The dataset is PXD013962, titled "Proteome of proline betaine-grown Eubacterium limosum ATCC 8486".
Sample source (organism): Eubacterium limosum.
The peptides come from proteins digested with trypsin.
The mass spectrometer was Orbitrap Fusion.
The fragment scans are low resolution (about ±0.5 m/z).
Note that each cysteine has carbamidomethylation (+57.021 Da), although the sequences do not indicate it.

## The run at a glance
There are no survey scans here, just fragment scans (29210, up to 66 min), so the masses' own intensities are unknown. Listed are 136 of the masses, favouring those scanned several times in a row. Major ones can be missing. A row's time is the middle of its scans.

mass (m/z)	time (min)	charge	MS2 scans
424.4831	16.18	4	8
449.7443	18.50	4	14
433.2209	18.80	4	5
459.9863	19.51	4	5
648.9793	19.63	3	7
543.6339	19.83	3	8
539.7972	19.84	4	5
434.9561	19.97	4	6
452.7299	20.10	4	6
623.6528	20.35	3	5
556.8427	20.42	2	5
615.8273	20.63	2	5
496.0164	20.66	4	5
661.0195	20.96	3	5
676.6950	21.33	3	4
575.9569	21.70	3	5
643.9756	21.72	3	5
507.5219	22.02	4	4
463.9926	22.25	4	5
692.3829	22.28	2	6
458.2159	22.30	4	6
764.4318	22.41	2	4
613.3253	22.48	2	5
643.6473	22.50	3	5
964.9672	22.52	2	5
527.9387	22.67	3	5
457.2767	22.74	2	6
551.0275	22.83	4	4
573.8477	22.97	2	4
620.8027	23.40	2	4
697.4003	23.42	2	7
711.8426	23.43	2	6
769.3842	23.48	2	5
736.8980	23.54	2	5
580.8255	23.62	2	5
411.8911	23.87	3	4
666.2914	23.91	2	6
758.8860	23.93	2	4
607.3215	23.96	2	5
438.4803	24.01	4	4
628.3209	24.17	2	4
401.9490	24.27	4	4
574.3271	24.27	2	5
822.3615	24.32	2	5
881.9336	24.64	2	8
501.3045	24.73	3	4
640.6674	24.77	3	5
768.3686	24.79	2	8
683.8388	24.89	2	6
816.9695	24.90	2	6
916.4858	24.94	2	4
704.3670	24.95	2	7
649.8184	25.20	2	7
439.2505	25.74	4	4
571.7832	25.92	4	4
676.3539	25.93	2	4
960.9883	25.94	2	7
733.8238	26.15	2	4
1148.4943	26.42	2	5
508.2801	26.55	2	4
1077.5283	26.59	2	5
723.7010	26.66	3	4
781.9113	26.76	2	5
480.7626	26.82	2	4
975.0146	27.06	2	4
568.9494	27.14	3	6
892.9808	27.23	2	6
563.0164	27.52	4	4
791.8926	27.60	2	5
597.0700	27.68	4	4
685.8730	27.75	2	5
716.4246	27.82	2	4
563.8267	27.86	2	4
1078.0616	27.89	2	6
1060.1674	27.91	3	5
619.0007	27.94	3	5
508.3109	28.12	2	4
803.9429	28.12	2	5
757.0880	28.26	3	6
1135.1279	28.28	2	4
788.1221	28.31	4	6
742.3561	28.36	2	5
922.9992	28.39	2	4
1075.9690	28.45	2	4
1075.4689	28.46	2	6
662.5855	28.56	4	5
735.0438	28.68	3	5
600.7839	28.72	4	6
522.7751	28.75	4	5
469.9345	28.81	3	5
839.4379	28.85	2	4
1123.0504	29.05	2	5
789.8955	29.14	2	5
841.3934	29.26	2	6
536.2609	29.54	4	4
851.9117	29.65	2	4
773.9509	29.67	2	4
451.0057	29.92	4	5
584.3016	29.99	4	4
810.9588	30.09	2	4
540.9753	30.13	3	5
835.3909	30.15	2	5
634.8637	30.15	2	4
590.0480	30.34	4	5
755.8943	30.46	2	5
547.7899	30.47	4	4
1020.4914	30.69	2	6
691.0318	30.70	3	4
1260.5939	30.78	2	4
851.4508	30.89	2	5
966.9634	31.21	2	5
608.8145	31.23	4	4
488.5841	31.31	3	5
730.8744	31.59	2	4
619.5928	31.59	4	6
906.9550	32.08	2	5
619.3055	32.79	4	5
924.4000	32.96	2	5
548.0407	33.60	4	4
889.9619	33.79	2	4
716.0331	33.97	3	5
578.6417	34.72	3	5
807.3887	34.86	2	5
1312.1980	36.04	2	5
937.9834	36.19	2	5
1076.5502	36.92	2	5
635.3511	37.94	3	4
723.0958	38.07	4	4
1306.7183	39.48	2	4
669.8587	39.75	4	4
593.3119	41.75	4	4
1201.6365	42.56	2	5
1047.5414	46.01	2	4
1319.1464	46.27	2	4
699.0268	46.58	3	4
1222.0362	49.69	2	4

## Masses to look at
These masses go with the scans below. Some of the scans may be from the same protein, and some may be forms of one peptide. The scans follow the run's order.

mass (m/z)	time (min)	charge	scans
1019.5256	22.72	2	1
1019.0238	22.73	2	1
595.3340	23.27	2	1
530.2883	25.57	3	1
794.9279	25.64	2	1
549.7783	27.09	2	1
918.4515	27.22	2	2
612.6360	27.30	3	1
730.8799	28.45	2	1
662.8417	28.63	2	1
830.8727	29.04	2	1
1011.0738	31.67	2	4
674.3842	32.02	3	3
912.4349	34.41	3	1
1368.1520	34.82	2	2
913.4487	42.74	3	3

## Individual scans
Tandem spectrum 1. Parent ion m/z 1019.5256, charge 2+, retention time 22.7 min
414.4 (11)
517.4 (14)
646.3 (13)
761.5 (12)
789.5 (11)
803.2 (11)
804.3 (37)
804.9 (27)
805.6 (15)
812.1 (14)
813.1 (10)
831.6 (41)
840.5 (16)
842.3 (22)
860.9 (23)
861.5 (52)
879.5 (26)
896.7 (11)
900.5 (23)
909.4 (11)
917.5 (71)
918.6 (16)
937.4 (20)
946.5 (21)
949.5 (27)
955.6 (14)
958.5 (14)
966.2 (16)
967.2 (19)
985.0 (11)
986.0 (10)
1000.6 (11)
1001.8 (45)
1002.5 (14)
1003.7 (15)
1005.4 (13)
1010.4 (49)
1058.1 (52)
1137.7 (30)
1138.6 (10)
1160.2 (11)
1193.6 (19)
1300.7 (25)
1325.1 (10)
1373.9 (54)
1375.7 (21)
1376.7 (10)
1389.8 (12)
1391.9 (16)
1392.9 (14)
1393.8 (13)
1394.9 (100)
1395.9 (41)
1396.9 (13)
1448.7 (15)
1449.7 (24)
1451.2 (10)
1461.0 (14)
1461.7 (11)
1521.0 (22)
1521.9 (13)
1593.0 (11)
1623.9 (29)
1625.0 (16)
Proposed peptide: KVADYAHDHGVVVEAELGK via the M+1 peak - 99%
Source protein: Fructose-bisphosphate aldolase (B2M23_09815, A0AAC9W332)
Fragment annotation: 414.4: b4, 517.4: y5, 646.3: y6, 900.5: b8, 917.5: b17²⁺, 1000.6: y10, 1010.4: p-H2O²⁺, 1137.7: y11, 1138.6: y11 iso1, 1193.6: b11, 1389.8: y13, 1461.0: y14, 1623.9: y15, 1625.0: y15 iso1

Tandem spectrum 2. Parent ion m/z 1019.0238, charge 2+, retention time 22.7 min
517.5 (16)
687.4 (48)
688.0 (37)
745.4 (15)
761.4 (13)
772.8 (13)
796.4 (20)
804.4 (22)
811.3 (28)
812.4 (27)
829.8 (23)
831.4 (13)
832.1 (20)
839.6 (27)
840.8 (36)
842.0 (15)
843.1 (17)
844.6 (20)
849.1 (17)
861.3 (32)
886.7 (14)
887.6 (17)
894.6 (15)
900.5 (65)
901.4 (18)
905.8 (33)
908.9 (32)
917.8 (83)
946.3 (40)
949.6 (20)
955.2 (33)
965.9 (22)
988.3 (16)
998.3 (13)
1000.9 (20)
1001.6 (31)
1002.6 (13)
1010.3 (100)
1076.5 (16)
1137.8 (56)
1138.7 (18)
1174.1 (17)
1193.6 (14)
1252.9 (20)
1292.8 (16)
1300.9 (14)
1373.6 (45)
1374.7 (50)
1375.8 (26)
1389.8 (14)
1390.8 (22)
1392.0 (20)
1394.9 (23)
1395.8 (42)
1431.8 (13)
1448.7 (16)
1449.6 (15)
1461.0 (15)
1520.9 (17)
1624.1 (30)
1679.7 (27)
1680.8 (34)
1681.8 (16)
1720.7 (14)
Proposed peptide: KVADYAHDHGVVVEAELGK - 99%
Source protein: Fructose-bisphosphate aldolase (B2M23_09815, A0AAC9W332)
Fragment annotation: 517.5: y5, 745.4: y7, 844.6: y8, 861.3: b16²⁺ or y16-H2O²⁺, 900.5: b8, 901.4: b8 iso1, 905.8: y17²⁺, 917.8: b17²⁺, 946.3: b18²⁺ or y18-H2O²⁺, 955.2: y18²⁺, 1000.9: y10, 1010.3: p-H2O²⁺, 1076.5: b10-H2O, 1137.8: y11, 1138.7: y11 iso1, 1193.6: b11, 1252.9: y12, 1292.8: b12, 1389.8: y13, 1461.0: y14, 1520.9: b14, 1624.1: y15

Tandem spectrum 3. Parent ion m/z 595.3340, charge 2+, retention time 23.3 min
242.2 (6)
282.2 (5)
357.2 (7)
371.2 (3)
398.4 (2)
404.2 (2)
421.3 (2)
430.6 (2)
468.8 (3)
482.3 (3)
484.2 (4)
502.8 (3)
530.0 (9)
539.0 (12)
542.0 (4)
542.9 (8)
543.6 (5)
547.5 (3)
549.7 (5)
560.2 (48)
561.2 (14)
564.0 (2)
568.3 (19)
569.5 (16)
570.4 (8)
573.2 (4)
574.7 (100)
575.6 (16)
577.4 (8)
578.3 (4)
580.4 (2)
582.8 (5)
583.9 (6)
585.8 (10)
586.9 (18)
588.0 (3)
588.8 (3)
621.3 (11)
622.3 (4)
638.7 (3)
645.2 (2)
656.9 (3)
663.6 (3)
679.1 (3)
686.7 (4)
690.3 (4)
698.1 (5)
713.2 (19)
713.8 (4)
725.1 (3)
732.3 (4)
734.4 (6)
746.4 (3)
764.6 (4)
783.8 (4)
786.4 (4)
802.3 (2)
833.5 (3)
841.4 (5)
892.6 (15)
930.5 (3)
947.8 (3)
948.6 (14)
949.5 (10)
Proposed peptide: LKDVLGCSGKL - 99%
Source protein: Fructose-bisphosphate aldolase (B2M23_09815, A0AAC9W332)
Fragment annotation: 357.2: b3, 404.2: y4, 530.0: b10²⁺ or y10-H2O²⁺, 539.0: y10²⁺, 621.3: y6, 622.3: y6 iso1, 734.4: y7, 786.4: b7, 833.5: y8, 948.6: y9, 949.5: y9 iso1

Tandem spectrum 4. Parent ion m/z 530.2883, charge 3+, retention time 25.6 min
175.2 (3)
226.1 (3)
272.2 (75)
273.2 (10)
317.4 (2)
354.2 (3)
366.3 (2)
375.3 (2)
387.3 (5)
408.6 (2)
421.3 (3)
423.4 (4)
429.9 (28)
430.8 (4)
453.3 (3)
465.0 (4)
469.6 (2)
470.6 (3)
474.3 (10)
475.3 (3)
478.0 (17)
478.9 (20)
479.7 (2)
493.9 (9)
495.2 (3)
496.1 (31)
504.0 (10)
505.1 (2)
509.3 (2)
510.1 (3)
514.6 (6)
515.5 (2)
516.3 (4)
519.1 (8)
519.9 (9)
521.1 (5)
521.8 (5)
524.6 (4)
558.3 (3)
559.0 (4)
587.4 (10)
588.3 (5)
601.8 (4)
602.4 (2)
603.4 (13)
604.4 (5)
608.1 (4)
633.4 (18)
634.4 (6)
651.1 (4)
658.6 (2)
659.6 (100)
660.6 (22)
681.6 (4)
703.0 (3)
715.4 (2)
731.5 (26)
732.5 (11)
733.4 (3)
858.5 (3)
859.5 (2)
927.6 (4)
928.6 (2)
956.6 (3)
Proposed peptide: KVFVEQPQVFDPR - 99%
Source protein: Fructose-bisphosphate aldolase (B2M23_09815, A0AAC9W332)
Fragment annotation: 175.2: y1, 272.2: y2, 366.3: b6²⁺, 375.3: b3, 387.3: y3, 429.9: y7²⁺, 474.3: b4, 475.3: b4 iso1, 478.9: b8²⁺, 493.9: y8²⁺, 516.3: y4-H2O, 558.3: y9²⁺, 603.4: b5, 604.4: b5 iso1, 633.4: y5, 634.4: y5 iso1, 659.6: b11²⁺, 681.6: y11²⁺, 731.5: b6, 732.5: b6 iso1, 858.5: y7, 956.6: b8

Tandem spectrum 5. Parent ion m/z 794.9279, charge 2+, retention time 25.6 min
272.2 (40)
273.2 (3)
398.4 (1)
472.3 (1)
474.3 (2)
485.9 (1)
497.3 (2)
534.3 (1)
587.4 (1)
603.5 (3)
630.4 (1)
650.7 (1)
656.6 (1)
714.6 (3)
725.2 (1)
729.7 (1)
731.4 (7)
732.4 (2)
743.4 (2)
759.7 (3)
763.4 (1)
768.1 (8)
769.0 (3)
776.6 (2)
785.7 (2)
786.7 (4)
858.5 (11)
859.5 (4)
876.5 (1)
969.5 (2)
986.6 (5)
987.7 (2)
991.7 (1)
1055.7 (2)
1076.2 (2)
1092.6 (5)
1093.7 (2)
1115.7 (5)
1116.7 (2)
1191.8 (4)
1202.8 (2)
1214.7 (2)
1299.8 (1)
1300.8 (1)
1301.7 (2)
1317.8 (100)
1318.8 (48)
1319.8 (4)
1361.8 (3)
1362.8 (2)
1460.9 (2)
Same neutral mass as scan 4, in a different charge state and at about the same time. The peaks in common include scan 4's b4, b5, b6, y2 and y7.
Proposed peptide: KVFVEQPQVFDPR - 99%
Source protein: Fructose-bisphosphate aldolase (B2M23_09815, A0AAC9W332)
Fragment annotation: 272.2: y2, 474.3: b4, 534.3: y4, 603.5: b5, 714.6: b6-NH3, 731.4: b6, 732.4: b6 iso1, 858.5: y7, 859.5: y7 iso1, 986.6: y8, 987.7: y8 iso1, 1055.7: b9, 1115.7: y9, 1116.7: y9 iso1, 1299.8: b11-H2O, 1317.8: b11, 1318.8: b11 iso1, 1361.8: y11, 1362.8: y11 iso1

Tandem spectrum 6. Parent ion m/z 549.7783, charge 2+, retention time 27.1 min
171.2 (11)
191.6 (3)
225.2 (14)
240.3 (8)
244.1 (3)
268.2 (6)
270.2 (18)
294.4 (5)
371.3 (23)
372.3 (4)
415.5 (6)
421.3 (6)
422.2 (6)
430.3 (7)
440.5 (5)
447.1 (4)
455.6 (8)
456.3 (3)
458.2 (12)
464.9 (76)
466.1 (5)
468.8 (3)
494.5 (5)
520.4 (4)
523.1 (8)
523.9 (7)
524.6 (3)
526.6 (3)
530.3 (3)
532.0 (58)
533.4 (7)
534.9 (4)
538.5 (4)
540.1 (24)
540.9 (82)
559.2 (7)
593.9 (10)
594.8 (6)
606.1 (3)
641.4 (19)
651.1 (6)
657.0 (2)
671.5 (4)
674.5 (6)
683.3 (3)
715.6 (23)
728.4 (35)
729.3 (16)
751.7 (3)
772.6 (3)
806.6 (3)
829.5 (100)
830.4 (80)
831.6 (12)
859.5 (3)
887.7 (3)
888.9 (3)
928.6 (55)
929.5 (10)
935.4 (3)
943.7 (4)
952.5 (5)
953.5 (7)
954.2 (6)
Proposed peptide: GLVTSTDMFK - 99%
Source protein: Fructose-bisphosphate aldolase (B2M23_09815, A0AAC9W332)
Fragment annotation: 171.2: b2, 270.2: b3, 371.3: b4, 372.3: b4 iso1, 458.2: b5, 464.9: y8²⁺, 540.1: y4, 540.9: p-H2O²⁺, 641.4: y5, 674.5: b7, 728.4: y6, 729.3: y6 iso1, 829.5: y7, 928.6: y8, 929.5: y8 iso1, 952.5: b9

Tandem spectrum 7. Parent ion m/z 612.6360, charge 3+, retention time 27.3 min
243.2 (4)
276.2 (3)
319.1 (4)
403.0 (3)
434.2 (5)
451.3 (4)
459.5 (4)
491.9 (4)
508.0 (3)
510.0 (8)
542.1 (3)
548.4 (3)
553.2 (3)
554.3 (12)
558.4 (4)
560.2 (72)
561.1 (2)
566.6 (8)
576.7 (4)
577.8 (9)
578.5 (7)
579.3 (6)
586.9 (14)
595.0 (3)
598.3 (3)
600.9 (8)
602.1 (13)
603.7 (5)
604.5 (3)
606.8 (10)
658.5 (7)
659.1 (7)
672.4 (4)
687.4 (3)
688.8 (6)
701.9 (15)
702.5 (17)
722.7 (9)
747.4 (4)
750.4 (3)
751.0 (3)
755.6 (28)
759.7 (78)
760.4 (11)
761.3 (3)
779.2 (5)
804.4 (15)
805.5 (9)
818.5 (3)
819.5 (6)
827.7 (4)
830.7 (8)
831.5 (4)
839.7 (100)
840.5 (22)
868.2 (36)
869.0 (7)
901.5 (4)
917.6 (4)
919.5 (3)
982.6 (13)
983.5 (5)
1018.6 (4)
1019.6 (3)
Proposed peptide: TGCDSLAITIGTSHGAFK - 99%
Source protein: Fructose-bisphosphate aldolase (B2M23_09815, A0AAC9W332)
Fragment annotation: 319.1: b3, 434.2: b4, 510.0: y10²⁺, 554.3: y16-H2O³⁺ or y16-NH3³⁺, 560.2: y16³⁺, 566.6: y11²⁺, 586.9: b12-H2O²⁺, 602.1: y12²⁺, 606.8: p-H2O³⁺, 658.5: y13²⁺, 687.4: b7-H2O, 701.9: y14²⁺, 747.4: y7, 759.7: y15²⁺, 804.4: y8, 805.5: y8 iso1, 818.5: b8, 839.7: y16²⁺, 868.2: y17²⁺, 917.6: y9, 919.5: b9, 1018.6: y10, 1019.6: y10 iso1

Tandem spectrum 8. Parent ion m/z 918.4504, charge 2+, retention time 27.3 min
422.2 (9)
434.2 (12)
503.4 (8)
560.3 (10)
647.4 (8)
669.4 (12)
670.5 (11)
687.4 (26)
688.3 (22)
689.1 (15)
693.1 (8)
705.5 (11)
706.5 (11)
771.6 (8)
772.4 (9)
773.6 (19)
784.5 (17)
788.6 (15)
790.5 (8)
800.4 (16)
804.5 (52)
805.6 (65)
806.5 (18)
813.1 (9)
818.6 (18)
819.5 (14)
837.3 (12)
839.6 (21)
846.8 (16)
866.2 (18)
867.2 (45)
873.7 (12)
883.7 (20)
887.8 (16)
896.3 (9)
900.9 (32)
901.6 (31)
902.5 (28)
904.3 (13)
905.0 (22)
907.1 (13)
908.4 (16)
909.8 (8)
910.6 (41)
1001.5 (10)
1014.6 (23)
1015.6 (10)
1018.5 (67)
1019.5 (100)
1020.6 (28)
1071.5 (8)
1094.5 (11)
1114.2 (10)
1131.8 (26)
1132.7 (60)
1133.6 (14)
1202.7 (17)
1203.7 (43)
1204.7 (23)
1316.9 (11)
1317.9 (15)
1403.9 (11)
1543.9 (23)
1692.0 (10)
Same neutral mass as scan 7, at another charge and at about the same time. Shared peaks include that scan's b4, b8, y8, y10 and y16²⁺.
Proposed peptide: TGCDSLAITIGTSHGAFK - 90%
Source protein: Fructose-bisphosphate aldolase (B2M23_09815, A0AAC9W332)
Fragment annotation: 422.2: y4, 434.2: b4, 503.4: b5-H2O, 687.4: b7-H2O, 705.5: b7, 790.5: a8, 800.4: b8-H2O, 804.5: y8, 818.6: b8, 839.6: y16²⁺, 901.6: b9-H2O, 909.8: p-H2O²⁺, 1001.5: y10-NH3, 1014.6: b10-H2O, 1015.6: b10-H2O iso1, 1018.5: y10, 1071.5: b11-H2O, 1131.8: y11, 1202.7: y12

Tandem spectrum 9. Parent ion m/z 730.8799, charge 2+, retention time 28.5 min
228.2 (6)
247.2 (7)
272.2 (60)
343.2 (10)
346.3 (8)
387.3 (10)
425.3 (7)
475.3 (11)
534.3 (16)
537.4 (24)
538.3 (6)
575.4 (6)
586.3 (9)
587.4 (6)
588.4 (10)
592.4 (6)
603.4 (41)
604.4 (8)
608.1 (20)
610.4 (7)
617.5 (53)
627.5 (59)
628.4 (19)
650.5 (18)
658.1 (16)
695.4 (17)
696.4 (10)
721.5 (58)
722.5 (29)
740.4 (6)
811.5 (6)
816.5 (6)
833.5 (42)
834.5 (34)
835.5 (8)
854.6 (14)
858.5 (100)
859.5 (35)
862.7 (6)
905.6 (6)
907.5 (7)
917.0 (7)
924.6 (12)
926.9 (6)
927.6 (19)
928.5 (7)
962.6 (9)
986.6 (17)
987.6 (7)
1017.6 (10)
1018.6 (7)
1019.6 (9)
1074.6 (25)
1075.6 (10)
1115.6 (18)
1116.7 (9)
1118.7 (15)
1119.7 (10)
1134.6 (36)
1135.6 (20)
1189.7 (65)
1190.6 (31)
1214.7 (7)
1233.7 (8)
Compared with scan 5, the neutral mass is about 128.10 Da lighter. Shared peaks include that scan's y2, y4, y7, y8 and y9. Moved by the same mass: that scan's b4 to 346.3 (b3 here), b5 to 475.3 (b4 here), b6 to 603.4 (b5 here), b9 to 927.6 (b8 here), b11 to 1189.7 (b10 here).
Proposed peptide: VFVEQPQVFDPR - 99%
Source protein: Fructose-bisphosphate aldolase (B2M23_09815, A0AAC9W332)
Fragment annotation: 247.2: b2, 272.2: y2, 346.3: b3, 387.3: y3, 475.3: b4, 534.3: y4, 575.4: a5, 586.3: b5-NH3, 603.4: b5, 604.4: b5 iso1, 608.1: y10²⁺, 721.5: p-H2O²⁺, 811.5: b7-NH3, 858.5: y7, 859.5: y7 iso1, 927.6: b8, 928.5: b8 iso1, 986.6: y8, 987.6: y8 iso1, 1074.6: b9, 1075.6: b9 iso1, 1115.6: y9, 1116.7: y9 iso1, 1189.7: b10, 1190.6: b10 iso1, 1214.7: y10

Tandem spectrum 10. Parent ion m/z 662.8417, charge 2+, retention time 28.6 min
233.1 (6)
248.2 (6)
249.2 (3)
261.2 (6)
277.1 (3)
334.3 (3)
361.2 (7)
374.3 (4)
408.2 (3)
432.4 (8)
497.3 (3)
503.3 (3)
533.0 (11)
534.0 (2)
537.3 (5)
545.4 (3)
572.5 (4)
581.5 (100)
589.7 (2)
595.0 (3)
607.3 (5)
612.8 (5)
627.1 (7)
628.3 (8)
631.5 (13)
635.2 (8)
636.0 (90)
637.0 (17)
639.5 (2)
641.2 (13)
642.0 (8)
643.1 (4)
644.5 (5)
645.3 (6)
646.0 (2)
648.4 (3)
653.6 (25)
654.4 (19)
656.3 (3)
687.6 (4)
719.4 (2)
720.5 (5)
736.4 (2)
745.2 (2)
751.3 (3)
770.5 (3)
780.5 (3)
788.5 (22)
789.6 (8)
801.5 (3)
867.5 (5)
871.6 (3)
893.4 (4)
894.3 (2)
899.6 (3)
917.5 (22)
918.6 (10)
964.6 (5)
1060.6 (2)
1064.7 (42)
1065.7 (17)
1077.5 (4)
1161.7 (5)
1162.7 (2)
Proposed peptide: YPFEENIALTK - 99%
Source protein: Fructose-bisphosphate aldolase (B2M23_09815, A0AAC9W332)
Fragment annotation: 233.1: a2, 248.2: y2, 261.2: b2, 361.2: y3, 408.2: b3, 432.4: y4, 533.0: y9²⁺, 537.3: b4, 545.4: y5, 581.5: y10²⁺, 770.5: y7-H2O, 780.5: b6, 788.5: y7, 789.6: y7 iso1, 893.4: b7, 894.3: b7 iso1, 899.6: y8-H2O, 917.5: y8, 918.6: y8 iso1, 964.6: b8, 1060.6: b9-NH3, 1064.7: y9, 1065.7: y9 iso1, 1077.5: b9

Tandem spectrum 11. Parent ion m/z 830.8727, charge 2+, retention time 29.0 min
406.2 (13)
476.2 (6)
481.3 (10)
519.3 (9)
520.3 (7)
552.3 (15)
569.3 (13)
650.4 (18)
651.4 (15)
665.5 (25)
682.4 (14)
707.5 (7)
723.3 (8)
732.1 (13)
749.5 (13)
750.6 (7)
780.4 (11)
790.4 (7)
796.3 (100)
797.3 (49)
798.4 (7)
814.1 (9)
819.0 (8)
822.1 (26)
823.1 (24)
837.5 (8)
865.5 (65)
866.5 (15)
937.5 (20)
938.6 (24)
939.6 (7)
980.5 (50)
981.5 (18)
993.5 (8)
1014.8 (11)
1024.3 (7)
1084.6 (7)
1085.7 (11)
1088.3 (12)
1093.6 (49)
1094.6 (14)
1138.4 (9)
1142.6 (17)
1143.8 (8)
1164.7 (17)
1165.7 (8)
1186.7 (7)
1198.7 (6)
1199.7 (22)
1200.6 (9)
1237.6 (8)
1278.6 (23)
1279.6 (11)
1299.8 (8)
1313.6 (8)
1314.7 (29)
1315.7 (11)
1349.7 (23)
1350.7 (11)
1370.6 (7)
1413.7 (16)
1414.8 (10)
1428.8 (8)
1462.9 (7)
Proposed peptide: SCVDGGFTSVMIDGSK via the M+1 peak - 90%
Source protein: Fructose-bisphosphate aldolase (B2M23_09815, A0AAC9W332)
Fragment annotation: 406.2: y4, 519.3: y5 or b5, 650.4: y6, 723.3: b7, 749.5: y7, 750.6: y7 iso1, 937.5: y9, 1084.6: y10, 1198.7: y12, 1237.6: b12-NH3, 1313.6: y13

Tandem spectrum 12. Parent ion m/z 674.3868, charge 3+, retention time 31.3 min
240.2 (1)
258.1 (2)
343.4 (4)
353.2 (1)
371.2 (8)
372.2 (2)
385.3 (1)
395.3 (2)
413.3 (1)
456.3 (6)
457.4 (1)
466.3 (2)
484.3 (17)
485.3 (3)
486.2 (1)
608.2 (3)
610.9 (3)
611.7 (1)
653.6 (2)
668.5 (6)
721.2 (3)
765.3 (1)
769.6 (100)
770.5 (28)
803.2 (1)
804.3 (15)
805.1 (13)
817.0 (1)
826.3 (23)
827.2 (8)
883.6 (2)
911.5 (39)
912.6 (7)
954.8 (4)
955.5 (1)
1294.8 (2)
Proposed peptide: ISGLLPGYPLVLHGSSSVPK - 90%
Source protein: Fructose-bisphosphate aldolase (B2M23_09815, A0AAC9W332)
Fragment annotation: 258.1: b3, 343.4: y3, 371.2: b4, 372.2: b4 iso1, 484.3: b5, 485.3: b5 iso1, 610.9: y12²⁺, 668.5: p-H2O³⁺, 721.2: y14²⁺, 769.6: y15²⁺, 826.3: y16²⁺, 911.5: y9, 912.6: y9 iso1, 954.8: y19²⁺

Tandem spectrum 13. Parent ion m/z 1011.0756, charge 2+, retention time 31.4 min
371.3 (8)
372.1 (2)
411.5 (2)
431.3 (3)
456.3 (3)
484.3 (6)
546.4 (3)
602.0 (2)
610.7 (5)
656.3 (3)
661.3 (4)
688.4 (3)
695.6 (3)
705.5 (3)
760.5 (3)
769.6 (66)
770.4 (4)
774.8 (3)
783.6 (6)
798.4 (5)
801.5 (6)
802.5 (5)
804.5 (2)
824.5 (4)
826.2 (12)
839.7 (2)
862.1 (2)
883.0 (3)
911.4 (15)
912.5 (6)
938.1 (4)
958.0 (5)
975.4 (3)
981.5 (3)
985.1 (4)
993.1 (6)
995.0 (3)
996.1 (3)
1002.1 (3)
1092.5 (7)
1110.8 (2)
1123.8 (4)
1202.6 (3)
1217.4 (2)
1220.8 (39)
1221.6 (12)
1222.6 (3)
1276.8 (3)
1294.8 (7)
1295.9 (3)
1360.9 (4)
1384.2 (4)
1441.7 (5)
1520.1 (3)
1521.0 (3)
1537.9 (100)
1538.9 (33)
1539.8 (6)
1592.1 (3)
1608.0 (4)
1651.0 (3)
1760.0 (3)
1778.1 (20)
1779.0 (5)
The same neutral mass as scan 12, in a different charge state and at about the same time. The peaks in common include that scan's b4, b5, y9, y15²⁺ and y16²⁺.
Proposed peptide: ISGLLPGYPLVLHGSSSVPK - 99%
Source protein: Fructose-bisphosphate aldolase (B2M23_09815, A0AAC9W332)
Fragment annotation: 371.3: b4, 456.3: a5, 484.3: b5, 661.3: y7, 769.6: y15²⁺, 783.6: b8-H2O, 798.4: y8, 801.5: b8, 826.2: y16²⁺, 911.4: y9, 912.5: y9 iso1, 1002.1: p-H2O²⁺, 1110.8: b11, 1123.8: y11, 1220.8: y12, 1221.6: y12 iso1, 1360.9: b13, 1537.9: y15, 1538.9: y15 iso1, 1592.1: b16, 1760.0: b18-H2O, 1778.1: b18, 1779.0: b18 iso1

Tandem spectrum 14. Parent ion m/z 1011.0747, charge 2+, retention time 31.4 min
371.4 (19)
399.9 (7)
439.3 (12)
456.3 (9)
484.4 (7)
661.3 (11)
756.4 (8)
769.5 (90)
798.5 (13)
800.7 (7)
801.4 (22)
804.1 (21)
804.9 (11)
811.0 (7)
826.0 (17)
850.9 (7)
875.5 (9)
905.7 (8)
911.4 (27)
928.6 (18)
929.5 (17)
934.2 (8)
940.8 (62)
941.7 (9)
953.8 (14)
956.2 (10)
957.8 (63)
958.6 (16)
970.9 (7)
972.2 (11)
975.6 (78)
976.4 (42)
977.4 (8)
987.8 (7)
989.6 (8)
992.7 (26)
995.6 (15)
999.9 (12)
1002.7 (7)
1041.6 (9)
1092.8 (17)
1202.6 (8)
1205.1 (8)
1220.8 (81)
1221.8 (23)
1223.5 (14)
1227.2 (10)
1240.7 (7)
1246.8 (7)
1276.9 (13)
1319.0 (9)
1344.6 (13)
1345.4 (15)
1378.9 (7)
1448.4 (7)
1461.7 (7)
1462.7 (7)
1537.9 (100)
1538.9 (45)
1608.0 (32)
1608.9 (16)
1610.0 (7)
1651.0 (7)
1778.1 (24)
The same precursor as scan 13 and at about the same time. Recurring here: scan 13's b18, y7, y8, y9, y12, y15, y15²⁺ and y16²⁺.
Proposed peptide: ISGLLPGYPLVLHGSSSVPK - 90%
Source protein: Fructose-bisphosphate aldolase (B2M23_09815, A0AAC9W332)
Fragment annotation: 371.4: b4, 456.3: a5, 484.4: b5, 661.3: y7, 769.5: y15²⁺, 798.5: y8, 801.4: b8, 826.0: y16²⁺, 911.4: y9, 1092.8: b11-H2O, 1220.8: y12, 1221.8: y12 iso1, 1537.9: y15, 1538.9: y15 iso1, 1778.1: b18

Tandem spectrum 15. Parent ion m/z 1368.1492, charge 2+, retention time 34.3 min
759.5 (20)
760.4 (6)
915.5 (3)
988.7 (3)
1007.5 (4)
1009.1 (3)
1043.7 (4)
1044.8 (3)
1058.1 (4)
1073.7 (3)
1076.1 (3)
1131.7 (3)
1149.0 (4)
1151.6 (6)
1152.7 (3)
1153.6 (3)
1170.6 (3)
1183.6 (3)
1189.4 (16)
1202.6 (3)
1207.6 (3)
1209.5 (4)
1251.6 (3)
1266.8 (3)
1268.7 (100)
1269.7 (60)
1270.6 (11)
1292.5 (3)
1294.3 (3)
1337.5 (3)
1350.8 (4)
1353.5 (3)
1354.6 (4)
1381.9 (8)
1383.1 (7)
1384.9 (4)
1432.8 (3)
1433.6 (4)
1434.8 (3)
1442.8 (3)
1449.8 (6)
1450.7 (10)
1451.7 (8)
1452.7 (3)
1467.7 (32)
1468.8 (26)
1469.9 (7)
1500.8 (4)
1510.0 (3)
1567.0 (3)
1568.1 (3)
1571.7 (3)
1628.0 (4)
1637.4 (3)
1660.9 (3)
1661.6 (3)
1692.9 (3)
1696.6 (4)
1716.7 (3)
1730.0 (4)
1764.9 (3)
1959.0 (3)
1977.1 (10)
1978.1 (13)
Proposed peptide: EFVDLCNQYGGAIPGAQGVPENMLR - 90%
Source protein: Fructose-bisphosphate aldolase (B2M23_09815, A0AAC9W332)
Fragment annotation: 759.5: y6, 760.4: y6 iso1, 915.5: y8, 1043.7: y9, 1044.8: y9 iso1, 1151.6: b9-H2O, 1209.5: b10-NH3, 1266.8: b11-NH3, 1268.7: y12, 1269.7: y12 iso1, 1337.5: b12-NH3, 1354.6: b12, 1381.9: y13, 1449.8: b13-H2O, 1450.7: b13-NH3, 1451.7: b13-NH3 iso1, 1467.7: b13, 1468.8: b13 iso1, 1510.0: y15, 1567.0: y16, 1692.9: b16, 1730.0: y17, 1959.0: b19-H2O, 1977.1: b19, 1978.1: b19 iso1

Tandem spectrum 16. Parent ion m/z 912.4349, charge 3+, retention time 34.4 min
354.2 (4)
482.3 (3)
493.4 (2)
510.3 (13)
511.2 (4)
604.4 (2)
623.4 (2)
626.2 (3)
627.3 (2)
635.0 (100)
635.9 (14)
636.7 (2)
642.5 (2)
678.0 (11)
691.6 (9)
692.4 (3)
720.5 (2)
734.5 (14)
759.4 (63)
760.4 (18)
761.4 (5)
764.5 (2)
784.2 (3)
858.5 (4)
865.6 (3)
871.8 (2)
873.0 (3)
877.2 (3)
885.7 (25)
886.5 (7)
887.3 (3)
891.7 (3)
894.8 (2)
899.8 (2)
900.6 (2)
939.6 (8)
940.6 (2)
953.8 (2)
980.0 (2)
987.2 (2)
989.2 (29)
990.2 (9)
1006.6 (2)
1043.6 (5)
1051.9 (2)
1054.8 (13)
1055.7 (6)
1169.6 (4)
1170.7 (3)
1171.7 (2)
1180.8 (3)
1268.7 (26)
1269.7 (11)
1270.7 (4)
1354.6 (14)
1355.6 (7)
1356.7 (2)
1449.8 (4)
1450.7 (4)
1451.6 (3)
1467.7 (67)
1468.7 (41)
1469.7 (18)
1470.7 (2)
The same neutral mass as scan 15, at another charge and at about the same time. Recurring here: that scan's b12, b13, y6, y9 and y12.
Proposed peptide: EFVDLCNQYGGAIPGAQGVPENMLR - 90%
Source protein: Fructose-bisphosphate aldolase (B2M23_09815, A0AAC9W332)
Fragment annotation: 604.4: b5, 635.0: y12²⁺, 678.0: b12²⁺, 691.6: y13²⁺, 734.5: b13²⁺, 759.4: y6, 760.4: y6 iso1, 784.2: y16²⁺, 858.5: y7, 865.6: y17²⁺, 939.6: b18²⁺, 980.0: b19-H2O²⁺, 989.2: b19²⁺, 1006.6: b8, 1043.6: y9, 1169.6: b9, 1170.7: b9 iso1, 1180.8: y22²⁺, 1268.7: y12, 1269.7: y12 iso1, 1354.6: b12, 1355.6: b12 iso1, 1467.7: b13, 1468.7: b13 iso1

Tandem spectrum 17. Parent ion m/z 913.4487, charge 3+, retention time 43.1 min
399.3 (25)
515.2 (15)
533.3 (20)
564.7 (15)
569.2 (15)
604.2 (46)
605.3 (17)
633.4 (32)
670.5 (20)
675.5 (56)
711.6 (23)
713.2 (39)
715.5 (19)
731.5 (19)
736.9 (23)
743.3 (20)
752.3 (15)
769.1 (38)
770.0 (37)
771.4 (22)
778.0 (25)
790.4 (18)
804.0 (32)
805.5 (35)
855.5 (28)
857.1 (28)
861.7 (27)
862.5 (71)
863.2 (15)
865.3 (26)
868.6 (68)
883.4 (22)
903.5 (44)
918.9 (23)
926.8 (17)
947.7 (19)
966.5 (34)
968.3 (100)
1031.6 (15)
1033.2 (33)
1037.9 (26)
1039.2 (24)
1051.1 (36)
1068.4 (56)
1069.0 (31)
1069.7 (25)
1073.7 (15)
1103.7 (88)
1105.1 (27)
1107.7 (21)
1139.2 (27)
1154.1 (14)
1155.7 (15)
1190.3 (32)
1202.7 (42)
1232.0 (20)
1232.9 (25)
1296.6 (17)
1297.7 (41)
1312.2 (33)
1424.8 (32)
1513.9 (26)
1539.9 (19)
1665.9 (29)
Proposed peptide: YAVGAFNVNDMEIIQGIVEAAQEEK - 90%
Source protein: Fructose-bisphosphate aldolase (B2M23_09815, A0AAC9W332)
Fragment annotation: 515.2: y4-H2O, 533.3: y4, 604.2: y5, 605.3: y5 iso1, 675.5: y6, 713.2: b13²⁺, 903.5: y8, 918.9: b17²⁺, 968.3: b18²⁺, 1068.4: b20²⁺, 1073.7: y10, 1103.7: b21²⁺, 1139.2: y20²⁺, 1232.0: b23²⁺, 1296.6: b24²⁺, 1424.8: b13, 1665.9: b15

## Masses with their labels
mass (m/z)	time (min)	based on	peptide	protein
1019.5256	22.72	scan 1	KVADYAHDHGVVVEAELGK via the M+1 peak	Fructose-bisphosphate aldolase (A0AAC9W332)
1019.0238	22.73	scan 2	KVADYAHDHGVVVEAELGK	Fructose-bisphosphate aldolase (A0AAC9W332)
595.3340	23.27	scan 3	LKDVLGCSGKL	Fructose-bisphosphate aldolase (A0AAC9W332)
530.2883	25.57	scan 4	KVFVEQPQVFDPR	Fructose-bisphosphate aldolase (A0AAC9W332)
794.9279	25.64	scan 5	KVFVEQPQVFDPR	Fructose-bisphosphate aldolase (A0AAC9W332)
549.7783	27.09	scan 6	GLVTSTDMFK	Fructose-bisphosphate aldolase (A0AAC9W332)
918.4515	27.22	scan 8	TGCDSLAITIGTSHGAFK	Fructose-bisphosphate aldolase (A0AAC9W332)
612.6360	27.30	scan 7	TGCDSLAITIGTSHGAFK	Fructose-bisphosphate aldolase (A0AAC9W332)
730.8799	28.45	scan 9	VFVEQPQVFDPR	Fructose-bisphosphate aldolase (A0AAC9W332)
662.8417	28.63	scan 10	YPFEENIALTK	Fructose-bisphosphate aldolase (A0AAC9W332)
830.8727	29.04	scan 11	SCVDGGFTSVMIDGSK via the M+1 peak	Fructose-bisphosphate aldolase (A0AAC9W332)
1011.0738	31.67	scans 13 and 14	ISGLLPGYPLVLHGSSSVPK	Fructose-bisphosphate aldolase (A0AAC9W332)
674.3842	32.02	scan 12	ISGLLPGYPLVLHGSSSVPK	Fructose-bisphosphate aldolase (A0AAC9W332)
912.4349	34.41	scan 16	EFVDLCNQYGGAIPGAQGVPENMLR	Fructose-bisphosphate aldolase (A0AAC9W332)
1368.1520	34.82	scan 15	EFVDLCNQYGGAIPGAQGVPENMLR	Fructose-bisphosphate aldolase (A0AAC9W332)
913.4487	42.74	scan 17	YAVGAFNVNDMEIIQGIVEAAQEEK	Fructose-bisphosphate aldolase (A0AAC9W332)

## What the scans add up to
- Scans 1, 2, 3, 4, 5, 6, 7, 8, 9, 10, 11, 12, 13, 14, 15, 16 and 17: 11 peptides of Fructose-bisphosphate aldolase (B2M23_09815, A0AAC9W332). These scans cover residues 2-11, 18-42, 92-137, 167-184, 199-243, 269-281 and 299-309 of its 309 residues.